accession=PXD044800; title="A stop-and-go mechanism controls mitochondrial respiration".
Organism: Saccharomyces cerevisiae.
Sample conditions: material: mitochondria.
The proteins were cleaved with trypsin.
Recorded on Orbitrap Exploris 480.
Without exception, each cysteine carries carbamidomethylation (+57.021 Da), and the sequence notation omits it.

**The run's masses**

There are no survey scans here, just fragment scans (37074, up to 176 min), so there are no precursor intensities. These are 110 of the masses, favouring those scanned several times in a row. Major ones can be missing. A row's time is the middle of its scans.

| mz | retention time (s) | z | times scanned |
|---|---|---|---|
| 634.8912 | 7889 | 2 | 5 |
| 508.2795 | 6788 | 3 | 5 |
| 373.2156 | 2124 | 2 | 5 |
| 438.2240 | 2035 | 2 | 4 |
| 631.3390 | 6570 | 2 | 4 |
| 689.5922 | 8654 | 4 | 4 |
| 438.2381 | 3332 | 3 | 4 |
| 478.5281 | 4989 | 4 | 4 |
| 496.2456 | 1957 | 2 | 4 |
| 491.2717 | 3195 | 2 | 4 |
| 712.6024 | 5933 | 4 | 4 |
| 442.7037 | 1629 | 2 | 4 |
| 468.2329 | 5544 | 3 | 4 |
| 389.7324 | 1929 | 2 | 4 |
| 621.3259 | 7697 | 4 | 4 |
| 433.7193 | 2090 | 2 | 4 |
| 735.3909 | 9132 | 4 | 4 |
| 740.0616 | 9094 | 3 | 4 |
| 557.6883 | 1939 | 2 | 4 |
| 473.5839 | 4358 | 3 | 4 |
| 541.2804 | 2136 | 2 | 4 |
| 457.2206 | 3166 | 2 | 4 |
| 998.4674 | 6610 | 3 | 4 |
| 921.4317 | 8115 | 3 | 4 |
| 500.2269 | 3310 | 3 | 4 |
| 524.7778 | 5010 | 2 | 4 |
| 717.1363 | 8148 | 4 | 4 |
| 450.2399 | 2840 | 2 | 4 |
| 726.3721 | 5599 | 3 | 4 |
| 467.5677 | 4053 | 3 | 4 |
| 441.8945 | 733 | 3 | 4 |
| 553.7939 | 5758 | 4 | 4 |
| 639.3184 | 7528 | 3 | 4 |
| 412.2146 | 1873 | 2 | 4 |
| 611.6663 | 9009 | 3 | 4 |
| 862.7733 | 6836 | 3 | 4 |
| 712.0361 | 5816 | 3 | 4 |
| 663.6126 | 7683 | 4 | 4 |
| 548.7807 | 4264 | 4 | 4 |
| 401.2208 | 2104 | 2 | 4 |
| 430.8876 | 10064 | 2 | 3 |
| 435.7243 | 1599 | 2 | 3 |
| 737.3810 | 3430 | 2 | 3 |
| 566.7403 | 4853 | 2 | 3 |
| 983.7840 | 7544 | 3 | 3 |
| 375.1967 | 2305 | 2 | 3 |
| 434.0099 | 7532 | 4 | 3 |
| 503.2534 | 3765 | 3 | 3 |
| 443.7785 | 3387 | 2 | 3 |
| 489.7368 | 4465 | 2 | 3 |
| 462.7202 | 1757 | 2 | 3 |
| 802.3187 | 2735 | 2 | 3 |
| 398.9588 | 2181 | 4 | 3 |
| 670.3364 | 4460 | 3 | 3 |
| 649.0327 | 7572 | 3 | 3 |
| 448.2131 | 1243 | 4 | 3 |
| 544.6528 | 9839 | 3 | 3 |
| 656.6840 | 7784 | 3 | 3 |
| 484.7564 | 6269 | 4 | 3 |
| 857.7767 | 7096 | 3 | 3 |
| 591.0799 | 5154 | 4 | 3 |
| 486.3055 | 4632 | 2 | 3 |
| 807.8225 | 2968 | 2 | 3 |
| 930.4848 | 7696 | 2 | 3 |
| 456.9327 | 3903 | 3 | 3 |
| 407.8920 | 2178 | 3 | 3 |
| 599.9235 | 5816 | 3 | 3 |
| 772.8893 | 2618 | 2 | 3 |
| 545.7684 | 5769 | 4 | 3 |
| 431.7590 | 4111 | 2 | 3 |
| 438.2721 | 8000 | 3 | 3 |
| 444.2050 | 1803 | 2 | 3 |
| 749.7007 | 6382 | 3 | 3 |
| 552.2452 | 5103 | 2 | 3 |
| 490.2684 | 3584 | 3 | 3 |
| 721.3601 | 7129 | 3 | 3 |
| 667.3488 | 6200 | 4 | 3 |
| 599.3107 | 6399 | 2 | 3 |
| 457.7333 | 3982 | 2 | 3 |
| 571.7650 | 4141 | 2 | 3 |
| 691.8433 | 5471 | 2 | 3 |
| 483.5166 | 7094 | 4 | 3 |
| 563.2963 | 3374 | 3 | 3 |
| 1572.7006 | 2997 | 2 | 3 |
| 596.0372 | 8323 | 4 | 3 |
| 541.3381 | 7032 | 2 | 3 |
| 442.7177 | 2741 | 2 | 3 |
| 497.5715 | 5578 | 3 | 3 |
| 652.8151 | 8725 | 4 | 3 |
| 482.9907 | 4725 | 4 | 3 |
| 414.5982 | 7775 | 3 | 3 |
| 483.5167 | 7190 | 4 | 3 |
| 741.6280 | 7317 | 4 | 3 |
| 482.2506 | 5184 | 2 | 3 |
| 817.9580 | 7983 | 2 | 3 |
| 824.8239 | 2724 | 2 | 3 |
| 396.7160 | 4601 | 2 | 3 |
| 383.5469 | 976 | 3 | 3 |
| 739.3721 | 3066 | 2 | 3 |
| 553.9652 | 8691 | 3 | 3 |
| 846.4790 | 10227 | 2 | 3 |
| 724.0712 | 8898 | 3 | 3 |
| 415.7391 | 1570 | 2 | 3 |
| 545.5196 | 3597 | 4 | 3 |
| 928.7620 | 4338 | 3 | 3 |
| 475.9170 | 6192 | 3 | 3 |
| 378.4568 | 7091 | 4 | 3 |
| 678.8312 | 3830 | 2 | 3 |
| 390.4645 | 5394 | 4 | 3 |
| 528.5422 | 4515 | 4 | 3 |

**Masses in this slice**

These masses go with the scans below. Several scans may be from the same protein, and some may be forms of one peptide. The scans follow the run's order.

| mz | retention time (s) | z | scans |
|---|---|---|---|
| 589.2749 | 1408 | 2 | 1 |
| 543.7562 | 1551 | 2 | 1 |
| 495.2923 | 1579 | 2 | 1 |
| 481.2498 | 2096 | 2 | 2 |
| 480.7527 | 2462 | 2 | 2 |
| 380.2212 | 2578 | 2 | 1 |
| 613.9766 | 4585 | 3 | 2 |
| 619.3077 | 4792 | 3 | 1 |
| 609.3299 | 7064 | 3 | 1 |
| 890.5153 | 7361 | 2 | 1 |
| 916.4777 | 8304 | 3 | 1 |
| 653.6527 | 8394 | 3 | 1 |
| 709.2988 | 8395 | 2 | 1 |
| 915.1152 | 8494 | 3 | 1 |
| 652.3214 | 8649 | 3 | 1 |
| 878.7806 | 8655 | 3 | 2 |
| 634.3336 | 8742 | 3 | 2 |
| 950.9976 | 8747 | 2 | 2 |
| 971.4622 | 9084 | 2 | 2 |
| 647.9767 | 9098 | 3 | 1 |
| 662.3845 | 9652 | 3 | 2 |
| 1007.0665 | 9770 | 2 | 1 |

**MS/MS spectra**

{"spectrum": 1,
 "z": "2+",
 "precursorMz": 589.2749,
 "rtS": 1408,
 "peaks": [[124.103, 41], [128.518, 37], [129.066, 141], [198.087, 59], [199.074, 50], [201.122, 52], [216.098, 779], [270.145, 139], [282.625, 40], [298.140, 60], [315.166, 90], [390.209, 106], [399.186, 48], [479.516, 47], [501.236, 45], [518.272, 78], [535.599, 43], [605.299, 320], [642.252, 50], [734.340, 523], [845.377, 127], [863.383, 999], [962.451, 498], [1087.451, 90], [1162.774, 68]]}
Peak labels: y4 390.209, y5 +Q 518.272, y6 +S 605.299, y7 +E 734.340, y8 +E 863.383, y9 +V 962.451, b2 +TN 216.098, b3 +V 315.166, y5-NH3 501.236, b2-H2O 198.087, b2-NH3 199.074, b3-NH3 298.140, internal GA 129.066
Likeliest peptide: TNVEESQGASR
Confidence: firm
Lower-ranked matches: none
From: L-lactate dehydrogenase (cytochrome) (CYB2, P00175)

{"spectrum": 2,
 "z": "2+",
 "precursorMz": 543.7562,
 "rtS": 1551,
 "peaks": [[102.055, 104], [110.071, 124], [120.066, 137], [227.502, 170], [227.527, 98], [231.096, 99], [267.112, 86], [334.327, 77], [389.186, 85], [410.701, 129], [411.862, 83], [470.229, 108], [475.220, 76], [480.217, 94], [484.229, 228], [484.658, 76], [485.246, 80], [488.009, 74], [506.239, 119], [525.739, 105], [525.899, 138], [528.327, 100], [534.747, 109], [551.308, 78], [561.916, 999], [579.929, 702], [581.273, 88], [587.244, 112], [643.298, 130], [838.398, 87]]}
Peak labels: y1 +T 120.066, y4 +EKE 506.239, y5 +H 643.298, y8 2+ +STQ 480.217, b5 581.273, b7 +EK 838.398, b8 2+ +E 484.229, y1-H2O 102.055, y2-H2O 231.096, b7-H2O 2+ 410.701, b8-H2O 2+ 475.220, precursor-H2O 2+ 534.747, immonium H 110.071
Likeliest peptide: (fo)-VSTQHEKET
Confidence: good
Lower-ranked matches: none
From: Plasma membrane ATPase 1 (PMA1, P05030)

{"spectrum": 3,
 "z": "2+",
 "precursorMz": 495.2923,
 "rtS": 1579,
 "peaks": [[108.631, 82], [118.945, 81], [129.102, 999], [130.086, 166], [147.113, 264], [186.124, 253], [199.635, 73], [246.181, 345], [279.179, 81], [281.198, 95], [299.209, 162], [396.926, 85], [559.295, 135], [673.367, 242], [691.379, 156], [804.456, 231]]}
Peak labels: y1 +K 147.113, y6 691.379, y7 +I 804.456, b2 +KG 186.124, b3 +I 299.209, y1-H2O 129.102, y1-NH3 130.086, y6-H2O 673.367, b3-H2O 281.198
Likeliest peptide: KGIVSNFPK
Confidence: good
Lower-ranked matches: none
From: Exoribonuclease II, mitochondrial (DSS1, P39112)

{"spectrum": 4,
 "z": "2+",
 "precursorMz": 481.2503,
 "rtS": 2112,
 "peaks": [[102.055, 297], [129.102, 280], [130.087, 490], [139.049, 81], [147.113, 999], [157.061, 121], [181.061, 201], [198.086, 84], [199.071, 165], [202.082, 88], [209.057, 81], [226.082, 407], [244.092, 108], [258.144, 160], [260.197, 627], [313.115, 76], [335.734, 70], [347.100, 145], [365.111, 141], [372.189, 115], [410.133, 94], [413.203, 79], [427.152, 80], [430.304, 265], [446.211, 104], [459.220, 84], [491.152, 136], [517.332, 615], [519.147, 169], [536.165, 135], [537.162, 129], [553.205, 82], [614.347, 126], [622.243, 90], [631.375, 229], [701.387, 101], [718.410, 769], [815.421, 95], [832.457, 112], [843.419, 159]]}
Peak labels: y1 +K 147.113, y2 +I 260.197, y4 +GI 430.304, y5 +S 517.332, y6 +N 631.375, y7 +S 718.410, y8 +N 832.457, b2 +EN 244.092, y1-H2O 129.102, y1-NH3 130.087, y6-NH3 614.347, y7-NH3 701.387, y8-NH3 815.421, b2-H2O 226.082, b3-H2O 313.115, b4-H2O 427.152, a1 102.055, internal NS 202.082, internal SGI 258.144, internal NSGI 372.189
Likeliest peptide: ENSNSGIIK
Confidence: firm
Lower-ranked matches: none
From: Altered inheritance rate of mitochondria protein 25 (AIM25, P47140)

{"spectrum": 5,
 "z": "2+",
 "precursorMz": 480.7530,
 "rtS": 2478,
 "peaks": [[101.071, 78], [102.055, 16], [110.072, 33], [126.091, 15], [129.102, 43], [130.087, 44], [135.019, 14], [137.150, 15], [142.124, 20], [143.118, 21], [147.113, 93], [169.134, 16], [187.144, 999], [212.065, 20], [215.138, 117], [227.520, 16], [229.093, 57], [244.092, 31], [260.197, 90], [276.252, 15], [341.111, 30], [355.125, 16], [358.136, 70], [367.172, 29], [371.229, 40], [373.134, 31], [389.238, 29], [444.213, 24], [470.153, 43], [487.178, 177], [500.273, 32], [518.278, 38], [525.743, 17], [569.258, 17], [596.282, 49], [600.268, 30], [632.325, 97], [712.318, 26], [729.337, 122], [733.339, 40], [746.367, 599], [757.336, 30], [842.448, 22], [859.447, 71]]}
Peak labels: y1 +K 147.113, y2 +I 260.197, y3 +E 389.238, y4 +E 518.278, y5 +N 632.325, y6 +N 746.367, y7 +L 859.447, b2 +TL 215.138, y1-H2O 129.102, y1-NH3 130.087, y3-H2O 371.229, y4-H2O 500.273, y6-NH3 729.337, a2 187.144, internal NN 229.093, internal NE 244.092, internal NEE-H2O 355.125, internal NNE 358.136, internal NEE 373.134, internal NNEE 487.178, immonium E 102.055
Likeliest peptide: TLNNEEIK
Confidence: firm
Lower-ranked matches: none
From: Cytochrome c oxidase subunit 5B, mitochondrial (COX5B, P00425)

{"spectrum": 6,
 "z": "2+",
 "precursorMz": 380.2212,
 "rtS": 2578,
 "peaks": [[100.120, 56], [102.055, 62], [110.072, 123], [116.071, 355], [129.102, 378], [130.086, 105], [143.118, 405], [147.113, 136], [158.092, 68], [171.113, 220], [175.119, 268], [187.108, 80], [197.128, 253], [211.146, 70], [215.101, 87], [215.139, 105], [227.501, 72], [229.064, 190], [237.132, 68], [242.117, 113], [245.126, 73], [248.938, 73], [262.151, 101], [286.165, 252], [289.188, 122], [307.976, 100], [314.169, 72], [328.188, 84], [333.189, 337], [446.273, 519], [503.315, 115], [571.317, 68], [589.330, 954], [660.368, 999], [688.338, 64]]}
Peak labels: y1 +R 175.119, y2 +S 262.151, y3 +A 333.189, y4 +L 446.273, y5 +E(me) 589.330, y6 +A 660.368, b2 +VA 171.113, b3 +E(me) 314.169, y1-NH3 158.092, y2-NH3 245.126, y5-H2O 571.317, y5-H2O 2+ 286.165, a2 143.118, internal AE(me)-CO 187.108, internal AE(me) 215.101, internal AE(me)L 328.188
Likeliest peptide: VAE(me)LASR
Confidence: good
Lower-ranked matches: none
From: Plasma membrane ATPase 1 (PMA1, P05030) (or a close relative)

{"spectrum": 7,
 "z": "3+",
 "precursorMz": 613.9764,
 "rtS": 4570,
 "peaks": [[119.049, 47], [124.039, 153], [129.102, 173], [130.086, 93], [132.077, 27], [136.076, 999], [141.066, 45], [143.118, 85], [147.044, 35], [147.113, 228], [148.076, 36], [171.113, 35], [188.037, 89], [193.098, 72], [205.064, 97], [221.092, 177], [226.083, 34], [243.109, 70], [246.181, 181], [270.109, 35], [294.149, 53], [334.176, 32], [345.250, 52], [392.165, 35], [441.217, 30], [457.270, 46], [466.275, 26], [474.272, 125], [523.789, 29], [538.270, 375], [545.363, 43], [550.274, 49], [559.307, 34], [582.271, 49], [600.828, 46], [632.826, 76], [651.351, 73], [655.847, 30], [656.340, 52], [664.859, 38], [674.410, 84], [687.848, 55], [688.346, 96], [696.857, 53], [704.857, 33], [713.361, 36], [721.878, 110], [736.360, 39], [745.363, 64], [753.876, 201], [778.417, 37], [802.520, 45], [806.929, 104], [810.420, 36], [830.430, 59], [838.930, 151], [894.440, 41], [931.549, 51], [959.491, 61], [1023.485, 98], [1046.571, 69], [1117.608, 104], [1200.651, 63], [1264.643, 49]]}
Peak labels: y1 +K 147.113, y2 +V 246.181, y3 +V 345.250, y5 +SL 545.363, y6 +E 674.410, y8 +EK 931.549, y8 2+ 466.275, y9 +D 1046.571, y9 2+ 523.789, y10 +A 1117.608, y10 2+ 559.307, y11 +M(ox) 1264.643, y11 2+ 632.826, y12 2+ +Q 696.857, y13 2+ +N 753.876, y14 2+ +L 810.420, y15 2+ +G 838.930, b2 +YG 221.092, b3 +L 334.176, y1-H2O 129.102, y1-NH3 130.086, y8-H2O 2+ 457.270, y11-CH4SO 1200.651, y11-CH4SO 2+ 600.828, y12-CH4SO 2+ 664.859, y12-H2O 2+ 687.848, y12-NH3 2+ 688.346, y13-CH4SO 2+ 721.878, y13-NH3 2+ 745.363, y14-CH4SO 2+ 778.417, y15-CH4SO 2+ 806.929, a2 193.098, internal GL-CO 143.118, internal GL 171.113, internal NQ 243.109, immonium Y 136.076
Likeliest peptide: YGLNQM(ox)ADEKESLVVK
Confidence: firm
Lower-ranked matches: none
From: Plasma membrane ATPase 1 (PMA1, P05030)
Probably co-isolated: GM(ox)ENELPFM(ox)K, charge 2, m/z 614.27; its peaks: b2 205.064, y2 294.149, y3 441.217, y4 538.270, y5 651.351, y7 894.440, y8 1023.485

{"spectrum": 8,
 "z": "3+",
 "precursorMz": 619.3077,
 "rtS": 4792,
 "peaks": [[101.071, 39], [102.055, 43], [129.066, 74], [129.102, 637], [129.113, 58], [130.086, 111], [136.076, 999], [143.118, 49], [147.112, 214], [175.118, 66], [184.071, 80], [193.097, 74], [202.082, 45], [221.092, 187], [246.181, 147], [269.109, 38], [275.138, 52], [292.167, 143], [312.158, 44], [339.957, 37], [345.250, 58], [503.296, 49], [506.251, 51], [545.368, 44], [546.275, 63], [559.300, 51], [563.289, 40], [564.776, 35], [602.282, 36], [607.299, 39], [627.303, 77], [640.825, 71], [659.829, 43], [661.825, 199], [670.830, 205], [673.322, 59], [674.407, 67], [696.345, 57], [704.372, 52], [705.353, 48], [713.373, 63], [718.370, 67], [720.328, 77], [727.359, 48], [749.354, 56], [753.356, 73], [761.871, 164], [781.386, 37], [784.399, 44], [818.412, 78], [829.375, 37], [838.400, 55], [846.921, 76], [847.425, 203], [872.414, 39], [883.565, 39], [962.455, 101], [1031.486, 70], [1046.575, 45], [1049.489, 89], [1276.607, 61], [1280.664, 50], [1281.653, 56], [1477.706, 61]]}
Compared with scan 7, the neutral mass is about 15.99 Da heavier. Recurring here: that scan's b2, y1, y2, y3, y5, y6, y9 and y10 2+. Moved by the same mass, divided by the ion's charge: that scan's y11 to 1280.664, y11 2+ to 640.825, y13 2+ to 761.871, y14 2+ to 818.412, y15 2+ to 846.921.
Peak labels: y1 +K 147.112, y2 +V 246.181, y3 +V 345.250, y5 +SL 545.368, y6 +E 674.407, y9 +DEK 1046.575, y10 2+ +A 559.300, y11 +M(diox) 1280.664, y11 2+ 640.825, y13 2+ +NQ 761.871, y14 2+ +L 818.412, y15 2+ +G 846.921, b2 +YG 221.092, y1-H2O 129.102, y1-NH3 130.086, y12-NH3 2+ 696.345, y13-NH3 2+ 753.356, y15-NH3 2+ 838.400, a2 193.097, immonium Q 101.071, immonium E 102.055, immonium Y 136.076
Likeliest peptide: YGLNQM(diox)ADEKESLVVK
Confidence: good
Lower-ranked matches: none
From: Plasma membrane ATPase 1 (PMA1, P05030)

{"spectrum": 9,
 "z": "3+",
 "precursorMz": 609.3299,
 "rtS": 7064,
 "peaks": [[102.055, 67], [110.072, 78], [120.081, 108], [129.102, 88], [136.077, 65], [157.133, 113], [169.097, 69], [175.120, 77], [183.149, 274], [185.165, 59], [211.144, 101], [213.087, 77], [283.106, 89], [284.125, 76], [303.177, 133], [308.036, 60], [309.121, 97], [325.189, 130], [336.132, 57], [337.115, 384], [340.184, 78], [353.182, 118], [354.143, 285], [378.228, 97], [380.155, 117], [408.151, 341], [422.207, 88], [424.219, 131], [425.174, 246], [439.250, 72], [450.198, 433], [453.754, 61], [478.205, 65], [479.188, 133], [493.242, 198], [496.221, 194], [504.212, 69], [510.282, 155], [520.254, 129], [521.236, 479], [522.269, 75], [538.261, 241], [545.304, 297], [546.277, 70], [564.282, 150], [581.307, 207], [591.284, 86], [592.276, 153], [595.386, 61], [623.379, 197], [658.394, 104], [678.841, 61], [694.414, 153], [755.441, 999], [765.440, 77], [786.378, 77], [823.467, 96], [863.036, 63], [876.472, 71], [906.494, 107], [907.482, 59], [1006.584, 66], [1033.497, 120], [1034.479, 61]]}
Peak labels: y1 +R 175.120, y2 +Q 303.177, y4 +LE 545.304, y5 +I 658.394, y6 +P 755.441, y6 2+ 378.228, b2 +AP 169.097, b6 623.379, b7 +A 694.414, b8 +E 823.467, b9-H2O 906.494, a6 595.386, immonium E 102.055
Likeliest peptide: APIEVLAETM(ox)PILEQR
Confidence: firm
Lower-ranked matches: none
From: L-lactate dehydrogenase (cytochrome) (CYB2, P00175)

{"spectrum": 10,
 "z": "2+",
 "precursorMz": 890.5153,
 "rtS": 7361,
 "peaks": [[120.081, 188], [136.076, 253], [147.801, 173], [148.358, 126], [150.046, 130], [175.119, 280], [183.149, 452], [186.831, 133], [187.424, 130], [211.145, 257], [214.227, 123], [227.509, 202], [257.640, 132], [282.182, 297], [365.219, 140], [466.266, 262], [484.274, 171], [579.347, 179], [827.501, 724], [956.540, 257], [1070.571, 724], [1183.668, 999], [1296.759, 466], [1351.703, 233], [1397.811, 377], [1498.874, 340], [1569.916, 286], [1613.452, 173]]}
Peak labels: y1 +R 175.119, y7 827.501, y8 +E 956.540, y9 +N 1070.571, y10 +L 1183.668, y11 +I 1296.759, y12 +T 1397.811, y13 +T 1498.874, y14 +A 1569.916, b2 +PI 211.145, b3 +A 282.182, b5 +TT 484.274, b4-H2O 365.219, b5-H2O 466.266, b6-H2O 579.347, a2 183.149
Likeliest peptide: PIATTILNEPTVIIER
Confidence: firm
Lower-ranked matches: none
From: Altered inheritance rate of mitochondria protein 25 (AIM25, P47140)

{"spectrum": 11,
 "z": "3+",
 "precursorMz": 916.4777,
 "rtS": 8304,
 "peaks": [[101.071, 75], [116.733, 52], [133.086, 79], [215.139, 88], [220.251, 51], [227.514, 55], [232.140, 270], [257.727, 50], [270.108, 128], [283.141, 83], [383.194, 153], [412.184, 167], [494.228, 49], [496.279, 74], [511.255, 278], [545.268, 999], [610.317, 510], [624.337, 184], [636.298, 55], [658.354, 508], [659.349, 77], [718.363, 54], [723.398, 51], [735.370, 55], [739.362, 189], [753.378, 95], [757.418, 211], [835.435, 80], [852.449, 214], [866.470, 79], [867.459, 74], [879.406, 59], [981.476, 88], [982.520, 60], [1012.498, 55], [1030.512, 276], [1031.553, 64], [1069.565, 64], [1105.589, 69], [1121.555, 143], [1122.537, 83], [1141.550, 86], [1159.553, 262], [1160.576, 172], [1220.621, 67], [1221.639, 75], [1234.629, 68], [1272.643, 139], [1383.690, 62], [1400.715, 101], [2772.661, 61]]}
Peak labels: y2 +GR 232.140, y5 +PTD 545.268, y6 +I 658.354, y7 +V 757.418, y10 +DGT 1030.512, y11 +E 1159.553, y12 +L 1272.643, y13 +Q 1400.715, b7 753.378, b8 +V 852.449, b11 +PGD 1121.555, b12 +I 1234.629, y10-H2O 1012.498, y11-H2O 1141.550, y13-NH3 1383.690, y22-NH3 2+ 1160.576, b6-H2O 636.298, b7-H2O 735.370, a2 215.139, internal PGD 270.108, internal PAN 283.141, internal PGDI 383.194, internal PANE 412.184, internal PGDIL 496.279, internal PANEVV 610.317, internal PGDILQ 624.337, immonium Q 101.071
Likeliest peptide: EIPANEVVPGDILQLEDGTVIPTDGR
Confidence: good
Lower-ranked matches: none
From: Plasma membrane ATPase 1 (PMA1, P05030)

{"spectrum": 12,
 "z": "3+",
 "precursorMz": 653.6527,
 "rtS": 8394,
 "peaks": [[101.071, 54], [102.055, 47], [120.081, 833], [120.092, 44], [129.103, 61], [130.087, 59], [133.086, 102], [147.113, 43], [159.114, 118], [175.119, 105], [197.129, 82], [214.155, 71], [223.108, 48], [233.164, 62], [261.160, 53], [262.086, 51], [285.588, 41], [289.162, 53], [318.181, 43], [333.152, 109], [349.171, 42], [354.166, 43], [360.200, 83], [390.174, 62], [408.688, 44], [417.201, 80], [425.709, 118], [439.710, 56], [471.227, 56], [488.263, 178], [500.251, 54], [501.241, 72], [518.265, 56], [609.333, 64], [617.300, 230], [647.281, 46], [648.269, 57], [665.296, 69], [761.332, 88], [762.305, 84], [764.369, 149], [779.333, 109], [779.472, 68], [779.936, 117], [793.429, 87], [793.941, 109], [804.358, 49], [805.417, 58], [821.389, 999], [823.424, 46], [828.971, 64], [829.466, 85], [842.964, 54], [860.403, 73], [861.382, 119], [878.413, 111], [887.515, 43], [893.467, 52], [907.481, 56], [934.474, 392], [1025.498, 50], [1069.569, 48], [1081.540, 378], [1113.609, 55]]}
Peak labels: y1 +R 175.119, y2 +N 289.162, y3 +A 360.200, y4 +Q 488.263, y5 +E 617.300, y6 +F 764.369, y7 +G 821.389, y8 +L 934.474, y9 +F 1081.540, b4 518.265, b5 +M(ox) 665.296, b6 +N 779.333, b7 +V 878.413, y4-NH3 471.227, y7-NH3 804.358, b3-NH3 354.166, b4-H2O 500.251, b5-H2O 647.281, b5-NH3 648.269, b6-H2O 761.332, b7-H2O 860.403, b7-NH3 861.382, a1 101.071, a2 214.155, internal FL-CO 233.164, internal FL 261.160, internal M(ox)N 262.086, internal FLG 318.181, immonium E 102.055, immonium F 120.081
Likeliest peptide: QIEFM(ox)NVFLGFEQANR
Confidence: firm
Lower-ranked matches: none
From: Altered inheritance rate of mitochondria protein 25 (AIM25, P47140)

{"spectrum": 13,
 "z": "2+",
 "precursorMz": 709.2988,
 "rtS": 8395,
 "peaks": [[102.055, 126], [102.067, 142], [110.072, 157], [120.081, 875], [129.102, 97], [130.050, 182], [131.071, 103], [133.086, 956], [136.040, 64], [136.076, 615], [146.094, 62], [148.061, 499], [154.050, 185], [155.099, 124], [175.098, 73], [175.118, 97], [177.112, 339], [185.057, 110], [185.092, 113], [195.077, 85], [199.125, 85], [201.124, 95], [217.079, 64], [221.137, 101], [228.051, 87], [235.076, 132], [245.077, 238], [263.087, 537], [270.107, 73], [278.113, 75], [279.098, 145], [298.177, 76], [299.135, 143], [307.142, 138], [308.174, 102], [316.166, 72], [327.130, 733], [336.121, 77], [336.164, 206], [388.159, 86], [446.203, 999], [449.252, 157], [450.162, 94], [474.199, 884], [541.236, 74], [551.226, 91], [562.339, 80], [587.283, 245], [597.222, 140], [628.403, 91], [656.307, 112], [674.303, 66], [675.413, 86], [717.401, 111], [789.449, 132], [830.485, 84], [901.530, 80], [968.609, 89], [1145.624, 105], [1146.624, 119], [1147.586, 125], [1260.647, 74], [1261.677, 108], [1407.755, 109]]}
Peak labels: y1 +E 148.061, y2 +D 263.087, b3 +(pyro)-QTG 270.107, b4 +G 327.130, b5 +F 474.199, b6 +L 587.283, y1-H2O 130.050, y2-H2O 245.077, b2-H2O 195.077, b7-H2O 656.307, a2 185.092, a4 299.135, a5 446.203, internal LS 201.124, internal GGY 278.113, internal YD 279.098, internal GYD 336.121, immonium E 102.055, immonium F 120.081, immonium Y 136.076
Likeliest peptide: (pyro)-QTGGFLSFGGGYDE
Confidence: firm
Lower-ranked matches: none
From: Altered inheritance rate of mitochondria protein 25 (AIM25, P47140)

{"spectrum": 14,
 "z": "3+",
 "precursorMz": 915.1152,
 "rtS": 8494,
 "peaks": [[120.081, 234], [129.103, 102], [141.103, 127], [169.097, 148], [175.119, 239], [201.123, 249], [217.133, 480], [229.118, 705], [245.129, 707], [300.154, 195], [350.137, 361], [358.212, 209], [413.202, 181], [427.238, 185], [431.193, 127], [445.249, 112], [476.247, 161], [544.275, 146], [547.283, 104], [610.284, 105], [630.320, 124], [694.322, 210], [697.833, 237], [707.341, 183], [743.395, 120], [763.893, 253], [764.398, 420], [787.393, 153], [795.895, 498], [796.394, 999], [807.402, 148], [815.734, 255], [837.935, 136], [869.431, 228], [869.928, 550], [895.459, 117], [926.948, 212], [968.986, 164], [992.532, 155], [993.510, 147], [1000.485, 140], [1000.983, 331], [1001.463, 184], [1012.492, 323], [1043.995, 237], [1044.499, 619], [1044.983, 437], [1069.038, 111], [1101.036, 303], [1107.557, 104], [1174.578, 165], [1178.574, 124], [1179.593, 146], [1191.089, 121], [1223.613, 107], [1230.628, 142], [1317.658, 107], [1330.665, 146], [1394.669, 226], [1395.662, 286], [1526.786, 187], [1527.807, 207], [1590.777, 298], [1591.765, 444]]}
Peak labels: y1 +R 175.119, y4 +SVD 476.247, y5 +A 547.283, y6 +M(ox) 694.322, y7 +I 807.402, y9 +GK 992.532, y10 +D 1107.557, y11 +A 1178.574, y13 +TD 1394.669, y13 2+ 697.833, y15 +PV 1590.777, y15 2+ 795.895, y16 2+ +F 869.431, y17 2+ +D 926.948, y18 2+ +F 1000.485, y19 2+ +S 1043.995, b2 +ID 229.118, b3 +A 300.154, b5 +PF 544.275, b18 2+ 968.986, y6-CH4SO 630.320, y13-CH4SO 1330.665, y15-CH4SO 1526.786, y15-CH4SO 2+ 763.893, y15-NH3 2+ 787.393, a2 201.123, internal SFD 350.137, internal PFL 358.212, internal PVTD 413.202, internal DAPF 431.193, internal PFLSFD 707.341, immonium F 120.081, y15-CH4SO 2+ M+1 764.398, y18 2+ M+1 1000.983, y13 M+1 1395.662
Likeliest peptide: IDAPFLSFDFPVTDADGKIM(ox)ASVDR
Confidence: firm
Lower-ranked matches: none
From: Altered inheritance rate of mitochondria protein 25 (AIM25, P47140)

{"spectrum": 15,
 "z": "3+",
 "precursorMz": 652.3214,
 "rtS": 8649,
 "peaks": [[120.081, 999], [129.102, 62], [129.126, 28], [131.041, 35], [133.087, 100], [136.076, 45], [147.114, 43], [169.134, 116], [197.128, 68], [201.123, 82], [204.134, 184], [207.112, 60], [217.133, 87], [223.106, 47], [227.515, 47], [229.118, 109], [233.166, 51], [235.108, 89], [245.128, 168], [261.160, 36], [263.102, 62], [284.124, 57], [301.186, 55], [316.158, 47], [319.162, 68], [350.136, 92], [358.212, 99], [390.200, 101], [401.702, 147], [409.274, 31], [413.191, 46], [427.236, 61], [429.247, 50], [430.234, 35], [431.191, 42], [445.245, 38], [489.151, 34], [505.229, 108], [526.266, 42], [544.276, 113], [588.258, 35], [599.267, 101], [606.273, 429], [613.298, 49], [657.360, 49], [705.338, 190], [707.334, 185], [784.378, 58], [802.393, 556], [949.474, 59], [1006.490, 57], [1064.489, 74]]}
Against scan 14, this peptide measures about 788.38 Da lighter. Recurring here: scan 14's b2 and b5. Moved by the same mass, divided by the ion's charge: that scan's y11 to 390.200 (y4 here), y13 to 606.273 (y6 here), y15 to 802.393 (y8 here), y15 2+ to 401.702 (y8 2+ here).
Peak labels: y1 +K 147.114, y2 +G 204.134, y3 +D 319.162, y4 +A 390.200, y5 +D 505.229, y6 +T 606.273, y7 +V 705.338, y8 +P 802.393, y8 2+ 401.702, y9 +F 949.474, y10 +D 1064.489, b2 +ID 229.118, b5 +APF 544.276, b6 +L 657.360, b9 +SFD 1006.490, y1-H2O 129.102, y6-H2O 588.258, y8-H2O 784.378, b5-H2O 526.266, a2 201.123, internal PV-CO 169.134, internal PV 197.128, internal SF-CO 207.112, internal PF-CO 217.133, internal FL-CO 233.166, internal SF 235.108, internal PF 245.128, internal FL 261.160, internal FD 263.102, internal DAP 284.124, internal SFD 350.136, internal PFL 358.212, internal APFL 429.247, internal DAPF 431.191, internal PFLS 445.245, internal PVTDAD 599.267, immonium F 120.081
Likeliest peptide: IDAPFLSFDFPVTDADGK
Confidence: firm
Lower-ranked matches: none
From: Altered inheritance rate of mitochondria protein 25 (AIM25, P47140)

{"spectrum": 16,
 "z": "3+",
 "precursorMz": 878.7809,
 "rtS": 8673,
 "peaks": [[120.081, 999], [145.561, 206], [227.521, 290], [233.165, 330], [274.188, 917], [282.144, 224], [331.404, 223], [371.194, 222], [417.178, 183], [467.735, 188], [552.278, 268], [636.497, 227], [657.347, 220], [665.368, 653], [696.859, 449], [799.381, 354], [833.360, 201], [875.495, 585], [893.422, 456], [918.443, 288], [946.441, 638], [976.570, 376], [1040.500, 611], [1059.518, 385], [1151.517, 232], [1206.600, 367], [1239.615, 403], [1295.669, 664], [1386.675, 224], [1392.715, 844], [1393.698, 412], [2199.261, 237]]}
Peak labels: none
Likeliest peptide: unassigned

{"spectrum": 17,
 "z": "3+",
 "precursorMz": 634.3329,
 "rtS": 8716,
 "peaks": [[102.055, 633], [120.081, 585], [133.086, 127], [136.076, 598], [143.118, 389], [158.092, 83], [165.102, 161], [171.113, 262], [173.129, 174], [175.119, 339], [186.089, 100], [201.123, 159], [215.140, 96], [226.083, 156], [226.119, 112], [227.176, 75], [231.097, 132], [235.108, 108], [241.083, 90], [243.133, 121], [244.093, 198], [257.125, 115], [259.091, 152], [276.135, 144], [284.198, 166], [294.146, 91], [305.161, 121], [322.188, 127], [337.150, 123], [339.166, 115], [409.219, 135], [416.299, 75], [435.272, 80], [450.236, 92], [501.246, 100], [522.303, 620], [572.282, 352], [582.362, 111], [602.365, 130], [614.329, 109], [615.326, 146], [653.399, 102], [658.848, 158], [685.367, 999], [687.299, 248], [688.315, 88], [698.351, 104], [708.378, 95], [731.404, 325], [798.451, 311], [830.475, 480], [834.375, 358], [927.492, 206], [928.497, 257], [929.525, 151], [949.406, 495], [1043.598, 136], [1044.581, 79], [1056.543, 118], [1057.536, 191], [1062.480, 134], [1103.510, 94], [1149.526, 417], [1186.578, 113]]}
Peak labels: y1 +R 175.119, y3 +FS 409.219, y4 +Y 572.282, y6 +FD 834.375, y7 +D 949.406, y8 +I 1062.480, y9 +S 1149.526, b2 +AV 171.113, b3 +L 284.198, b6 +LAN 582.362, b7 +A 653.399, y1-NH3 158.092, a2 143.118, internal ANA 257.125, immonium F 120.081, immonium Y 136.076
Likeliest peptide: AVLLANAVSIDFDYFSR
Confidence: firm
Lower-ranked matches: none
From: Altered inheritance rate of mitochondria protein 25 (AIM25, P47140)
Probably co-isolated: FQGPALTEEEIYSLFR, charge 3, m/z 633.99; its peaks: b2 276.135, y2 322.188, y3 435.272, b5 501.246, y4 522.303, b6 614.329, y5 685.367, y6 798.451, y7 927.492

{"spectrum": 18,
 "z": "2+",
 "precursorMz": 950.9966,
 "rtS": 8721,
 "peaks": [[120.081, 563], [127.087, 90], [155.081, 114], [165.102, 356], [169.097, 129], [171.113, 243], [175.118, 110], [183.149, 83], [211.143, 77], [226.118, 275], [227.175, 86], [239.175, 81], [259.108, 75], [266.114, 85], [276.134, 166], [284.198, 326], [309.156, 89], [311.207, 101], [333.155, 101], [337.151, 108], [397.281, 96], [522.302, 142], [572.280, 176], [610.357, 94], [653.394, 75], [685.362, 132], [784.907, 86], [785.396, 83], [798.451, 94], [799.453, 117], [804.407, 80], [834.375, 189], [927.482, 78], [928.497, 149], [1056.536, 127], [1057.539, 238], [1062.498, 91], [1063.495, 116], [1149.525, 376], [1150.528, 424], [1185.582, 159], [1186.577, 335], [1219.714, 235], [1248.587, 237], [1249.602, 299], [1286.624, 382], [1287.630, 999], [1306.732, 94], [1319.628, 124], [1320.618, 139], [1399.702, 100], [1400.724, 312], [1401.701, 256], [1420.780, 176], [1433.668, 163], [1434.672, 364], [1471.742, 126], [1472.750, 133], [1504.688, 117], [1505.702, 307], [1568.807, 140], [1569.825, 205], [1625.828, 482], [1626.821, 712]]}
The same neutral mass as scan 17, in a different charge state and at about the same time. Shared peaks include that scan's b2, b3, b7, y1, y4, y6, y8 and y9.
Peak labels: y1 +R 175.118, y4 +YFS 572.280, y6 +FD 834.375, y8 +ID 1062.498, y9 +S 1149.525, y10 +V 1248.587, y11 +A 1319.628, y12 +N 1433.668, y13 +A 1504.688, b2 +AV 171.113, b3 +L 284.198, b4 +L 397.281, b7 +ANA 653.394, immonium F 120.081, y8 M+1 1063.495, y9 M+1 1150.528, y10 M+1 1249.602
Likeliest peptide: AVLLANAVSIDFDYFSR
Confidence: firm
Lower-ranked matches: none
From: Altered inheritance rate of mitochondria protein 25 (AIM25, P47140)
Probably co-isolated: FQGPALTEEEIYSLFR, charge 2, m/z 950.48; its peaks: b2 276.134, b3 333.155, y4 522.302, y5 685.362, y6 798.451, y8 1056.536, y9 1185.582, y10 1286.624, y11 1399.702

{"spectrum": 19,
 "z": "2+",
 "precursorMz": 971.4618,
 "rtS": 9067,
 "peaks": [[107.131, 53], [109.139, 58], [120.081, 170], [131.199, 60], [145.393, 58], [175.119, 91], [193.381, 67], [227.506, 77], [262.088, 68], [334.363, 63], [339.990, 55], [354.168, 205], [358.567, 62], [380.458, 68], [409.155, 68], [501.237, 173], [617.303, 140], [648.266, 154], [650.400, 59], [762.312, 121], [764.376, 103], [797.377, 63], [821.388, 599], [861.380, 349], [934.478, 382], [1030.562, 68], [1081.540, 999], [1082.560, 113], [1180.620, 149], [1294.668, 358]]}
Relative to scan 12, the neutral mass is about 17.03 Da lighter. Shared peaks include that scan's y1, y5, y6, y7, y8 and y9. Shifted by that mass: that scan's b4 to 501.237, b5 to 648.266, b6 to 762.312, b7 to 861.380.
Peak labels: y1 +R 175.119, y5 617.303, y6 +F 764.376, y7 +G 821.388, y8 +L 934.478, y9 +F 1081.540, y10 +V 1180.620, y11 +N 1294.668, b3 +(pyro)-QIE 354.168, b4 +F 501.237, b5 +M(ox) 648.266, b6 +N 762.312, b7 +V 861.380, internal M(ox)N 262.088, internal FM(ox)N 409.155, immonium F 120.081
Likeliest peptide: (pyro)-QIEFM(ox)NVFLGFEQANR
Confidence: firm
Lower-ranked matches: none
From: Altered inheritance rate of mitochondria protein 25 (AIM25, P47140)

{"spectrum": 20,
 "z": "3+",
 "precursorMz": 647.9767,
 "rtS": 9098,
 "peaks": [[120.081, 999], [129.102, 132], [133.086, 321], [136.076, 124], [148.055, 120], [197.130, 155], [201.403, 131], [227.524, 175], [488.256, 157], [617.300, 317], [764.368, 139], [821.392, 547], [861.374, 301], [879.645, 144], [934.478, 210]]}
The same neutral mass as scan 19, in a different charge state. Shared peaks include scan 19's b7, y5, y6, y7 and y8.
Peak labels: y4 488.256, y5 +E 617.300, y6 +F 764.368, y7 +G 821.392, y8 +L 934.478, b7 861.374, a2 197.130, immonium F 120.081
Likeliest peptide: (pyro)-QIEFM(ox)NVFLGFEQANR
Confidence: good
Lower-ranked matches: none
From: Altered inheritance rate of mitochondria protein 25 (AIM25, P47140)

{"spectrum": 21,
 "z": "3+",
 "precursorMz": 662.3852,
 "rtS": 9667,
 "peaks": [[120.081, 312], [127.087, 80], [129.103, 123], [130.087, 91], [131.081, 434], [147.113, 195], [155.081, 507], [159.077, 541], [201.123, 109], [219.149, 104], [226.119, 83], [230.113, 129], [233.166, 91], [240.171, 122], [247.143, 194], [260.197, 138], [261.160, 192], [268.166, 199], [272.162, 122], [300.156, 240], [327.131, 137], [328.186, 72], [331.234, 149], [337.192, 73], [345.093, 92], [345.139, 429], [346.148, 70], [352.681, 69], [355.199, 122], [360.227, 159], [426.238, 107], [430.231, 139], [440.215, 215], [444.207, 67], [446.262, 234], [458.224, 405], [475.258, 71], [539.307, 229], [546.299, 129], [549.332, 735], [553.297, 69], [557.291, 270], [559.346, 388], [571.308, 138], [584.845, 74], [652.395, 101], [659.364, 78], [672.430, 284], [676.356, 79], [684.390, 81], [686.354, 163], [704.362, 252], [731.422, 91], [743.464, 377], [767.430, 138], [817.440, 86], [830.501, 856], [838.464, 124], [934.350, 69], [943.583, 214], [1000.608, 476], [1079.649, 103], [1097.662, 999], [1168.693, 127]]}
Peak labels: y1 +K 147.113, y2 +L 260.197, y3 +A 331.234, y4 +D 446.262, y5 +I 559.346, y6 +I 672.430, y7 +A 743.464, y8 +S 830.501, y9 +L 943.583, y10 +G 1000.608, y11 +P 1097.662, y11 2+ 549.332, y12 +A 1168.693, y12 2+ 584.845, b2 +SA 159.077, b3 +A 230.113, b4 +D 345.139, b5 +I 458.224, b6 +V 557.291, b7 +F 704.362, b8 +L 817.440, y1-H2O 129.103, y1-NH3 130.087, y11-H2O 1079.649, b4-H2O 327.131, b5-H2O 440.215, b7-H2O 686.354, a2 131.081, a5 430.231, internal PG-CO 127.087, internal PG 155.081, internal LS 201.123, internal VF-CO 219.149, internal APG 226.119, internal FL-CO 233.166, internal VF 247.143, internal FL 261.160, internal PGL 268.166, internal LSA 272.162, internal ADI 300.156, internal DIV 328.186, internal PGLS 355.199, internal IVF 360.227, internal PGLSA 426.238, internal DIVF 475.258, immonium F 120.081
Likeliest peptide: SAADIVFLAPGLSAIIDALK
Confidence: firm
Lower-ranked matches: none
From: Plasma membrane ATPase 1 (PMA1, P05030) (or a close relative)

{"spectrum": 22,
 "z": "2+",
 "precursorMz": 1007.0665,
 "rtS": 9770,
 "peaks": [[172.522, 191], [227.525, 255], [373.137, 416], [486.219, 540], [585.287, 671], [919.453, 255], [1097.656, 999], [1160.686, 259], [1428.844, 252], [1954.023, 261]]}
Peak labels: y11 1097.656, y14 +FLA 1428.844, b4 373.137, b5 +I 486.219, b6 +V 585.287
Likeliest peptide: (fo)-SAADIVFLAPGLSAIIDALK
Confidence: tentative
Lower-ranked matches: none
From: Plasma membrane ATPase 1 (PMA1, P05030) (or a close relative), if the peptide is right

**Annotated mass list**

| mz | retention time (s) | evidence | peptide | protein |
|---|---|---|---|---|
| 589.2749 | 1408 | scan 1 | TNVEESQGASR | CYB2 |
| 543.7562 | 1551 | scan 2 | (fo)-VSTQHEKET | PMA1 |
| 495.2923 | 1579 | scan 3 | KGIVSNFPK | DSS1 |
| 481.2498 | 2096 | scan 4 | ENSNSGIIK | AIM25 |
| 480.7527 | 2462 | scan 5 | TLNNEEIK | COX5B |
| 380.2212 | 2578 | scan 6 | VAE(me)LASR | PMA1 (or a close relative) |
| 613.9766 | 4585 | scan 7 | YGLNQM(ox)ADEKESLVVK | PMA1 |
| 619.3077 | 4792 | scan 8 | YGLNQM(diox)ADEKESLVVK | PMA1 |
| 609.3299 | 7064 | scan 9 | APIEVLAETM(ox)PILEQR | CYB2 |
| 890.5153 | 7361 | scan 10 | PIATTILNEPTVIIER | AIM25 |
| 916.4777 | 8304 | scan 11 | EIPANEVVPGDILQLEDGTVIPTDGR | PMA1 |
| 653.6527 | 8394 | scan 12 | QIEFM(ox)NVFLGFEQANR | AIM25 |
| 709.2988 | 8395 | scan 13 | (pyro)-QTGGFLSFGGGYDE | AIM25 |
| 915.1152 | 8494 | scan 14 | IDAPFLSFDFPVTDADGKIM(ox)ASVDR | AIM25 |
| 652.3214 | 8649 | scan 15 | IDAPFLSFDFPVTDADGK | AIM25 |
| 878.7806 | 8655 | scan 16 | unlabelled | - |
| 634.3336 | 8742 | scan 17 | AVLLANAVSIDFDYFSR | AIM25 |
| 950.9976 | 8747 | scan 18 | AVLLANAVSIDFDYFSR | AIM25 |
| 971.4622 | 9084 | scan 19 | (pyro)-QIEFM(ox)NVFLGFEQANR | AIM25 |
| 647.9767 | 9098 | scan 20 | (pyro)-QIEFM(ox)NVFLGFEQANR | AIM25 |
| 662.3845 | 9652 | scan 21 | SAADIVFLAPGLSAIIDALK | PMA1 (or a close relative) |
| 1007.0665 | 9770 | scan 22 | (fo)-SAADIVFLAPGLSAIIDALK (only a guess) | PMA1 (or a close relative), if the peptide is right |

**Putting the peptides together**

- Scans 1 and 9: 2 peptides of L-lactate dehydrogenase (cytochrome) (CYB2, P00175). These scans cover residues 390-400 and 463-478 of its 591 residues.
- Scans 2, 6, 7, 8, 11 and 21: 5 peptides of Plasma membrane ATPase 1 (PMA1, P05030). These scans cover residues 100-115, 190-215, 502-508, 660-679 and 910-918 of its 918 residues. 2 of the peptides could also come from a close relative. Scan 22 may belong here too.
- Scans 4, 10, 12, 13, 14, 15, 17, 18, 19 and 20: 7 peptides of Altered inheritance rate of mitochondria protein 25 (AIM25, P47140). These scans cover residues 58-66, 70-101, 224-248, 294-310 and 314-327 of its 327 residues.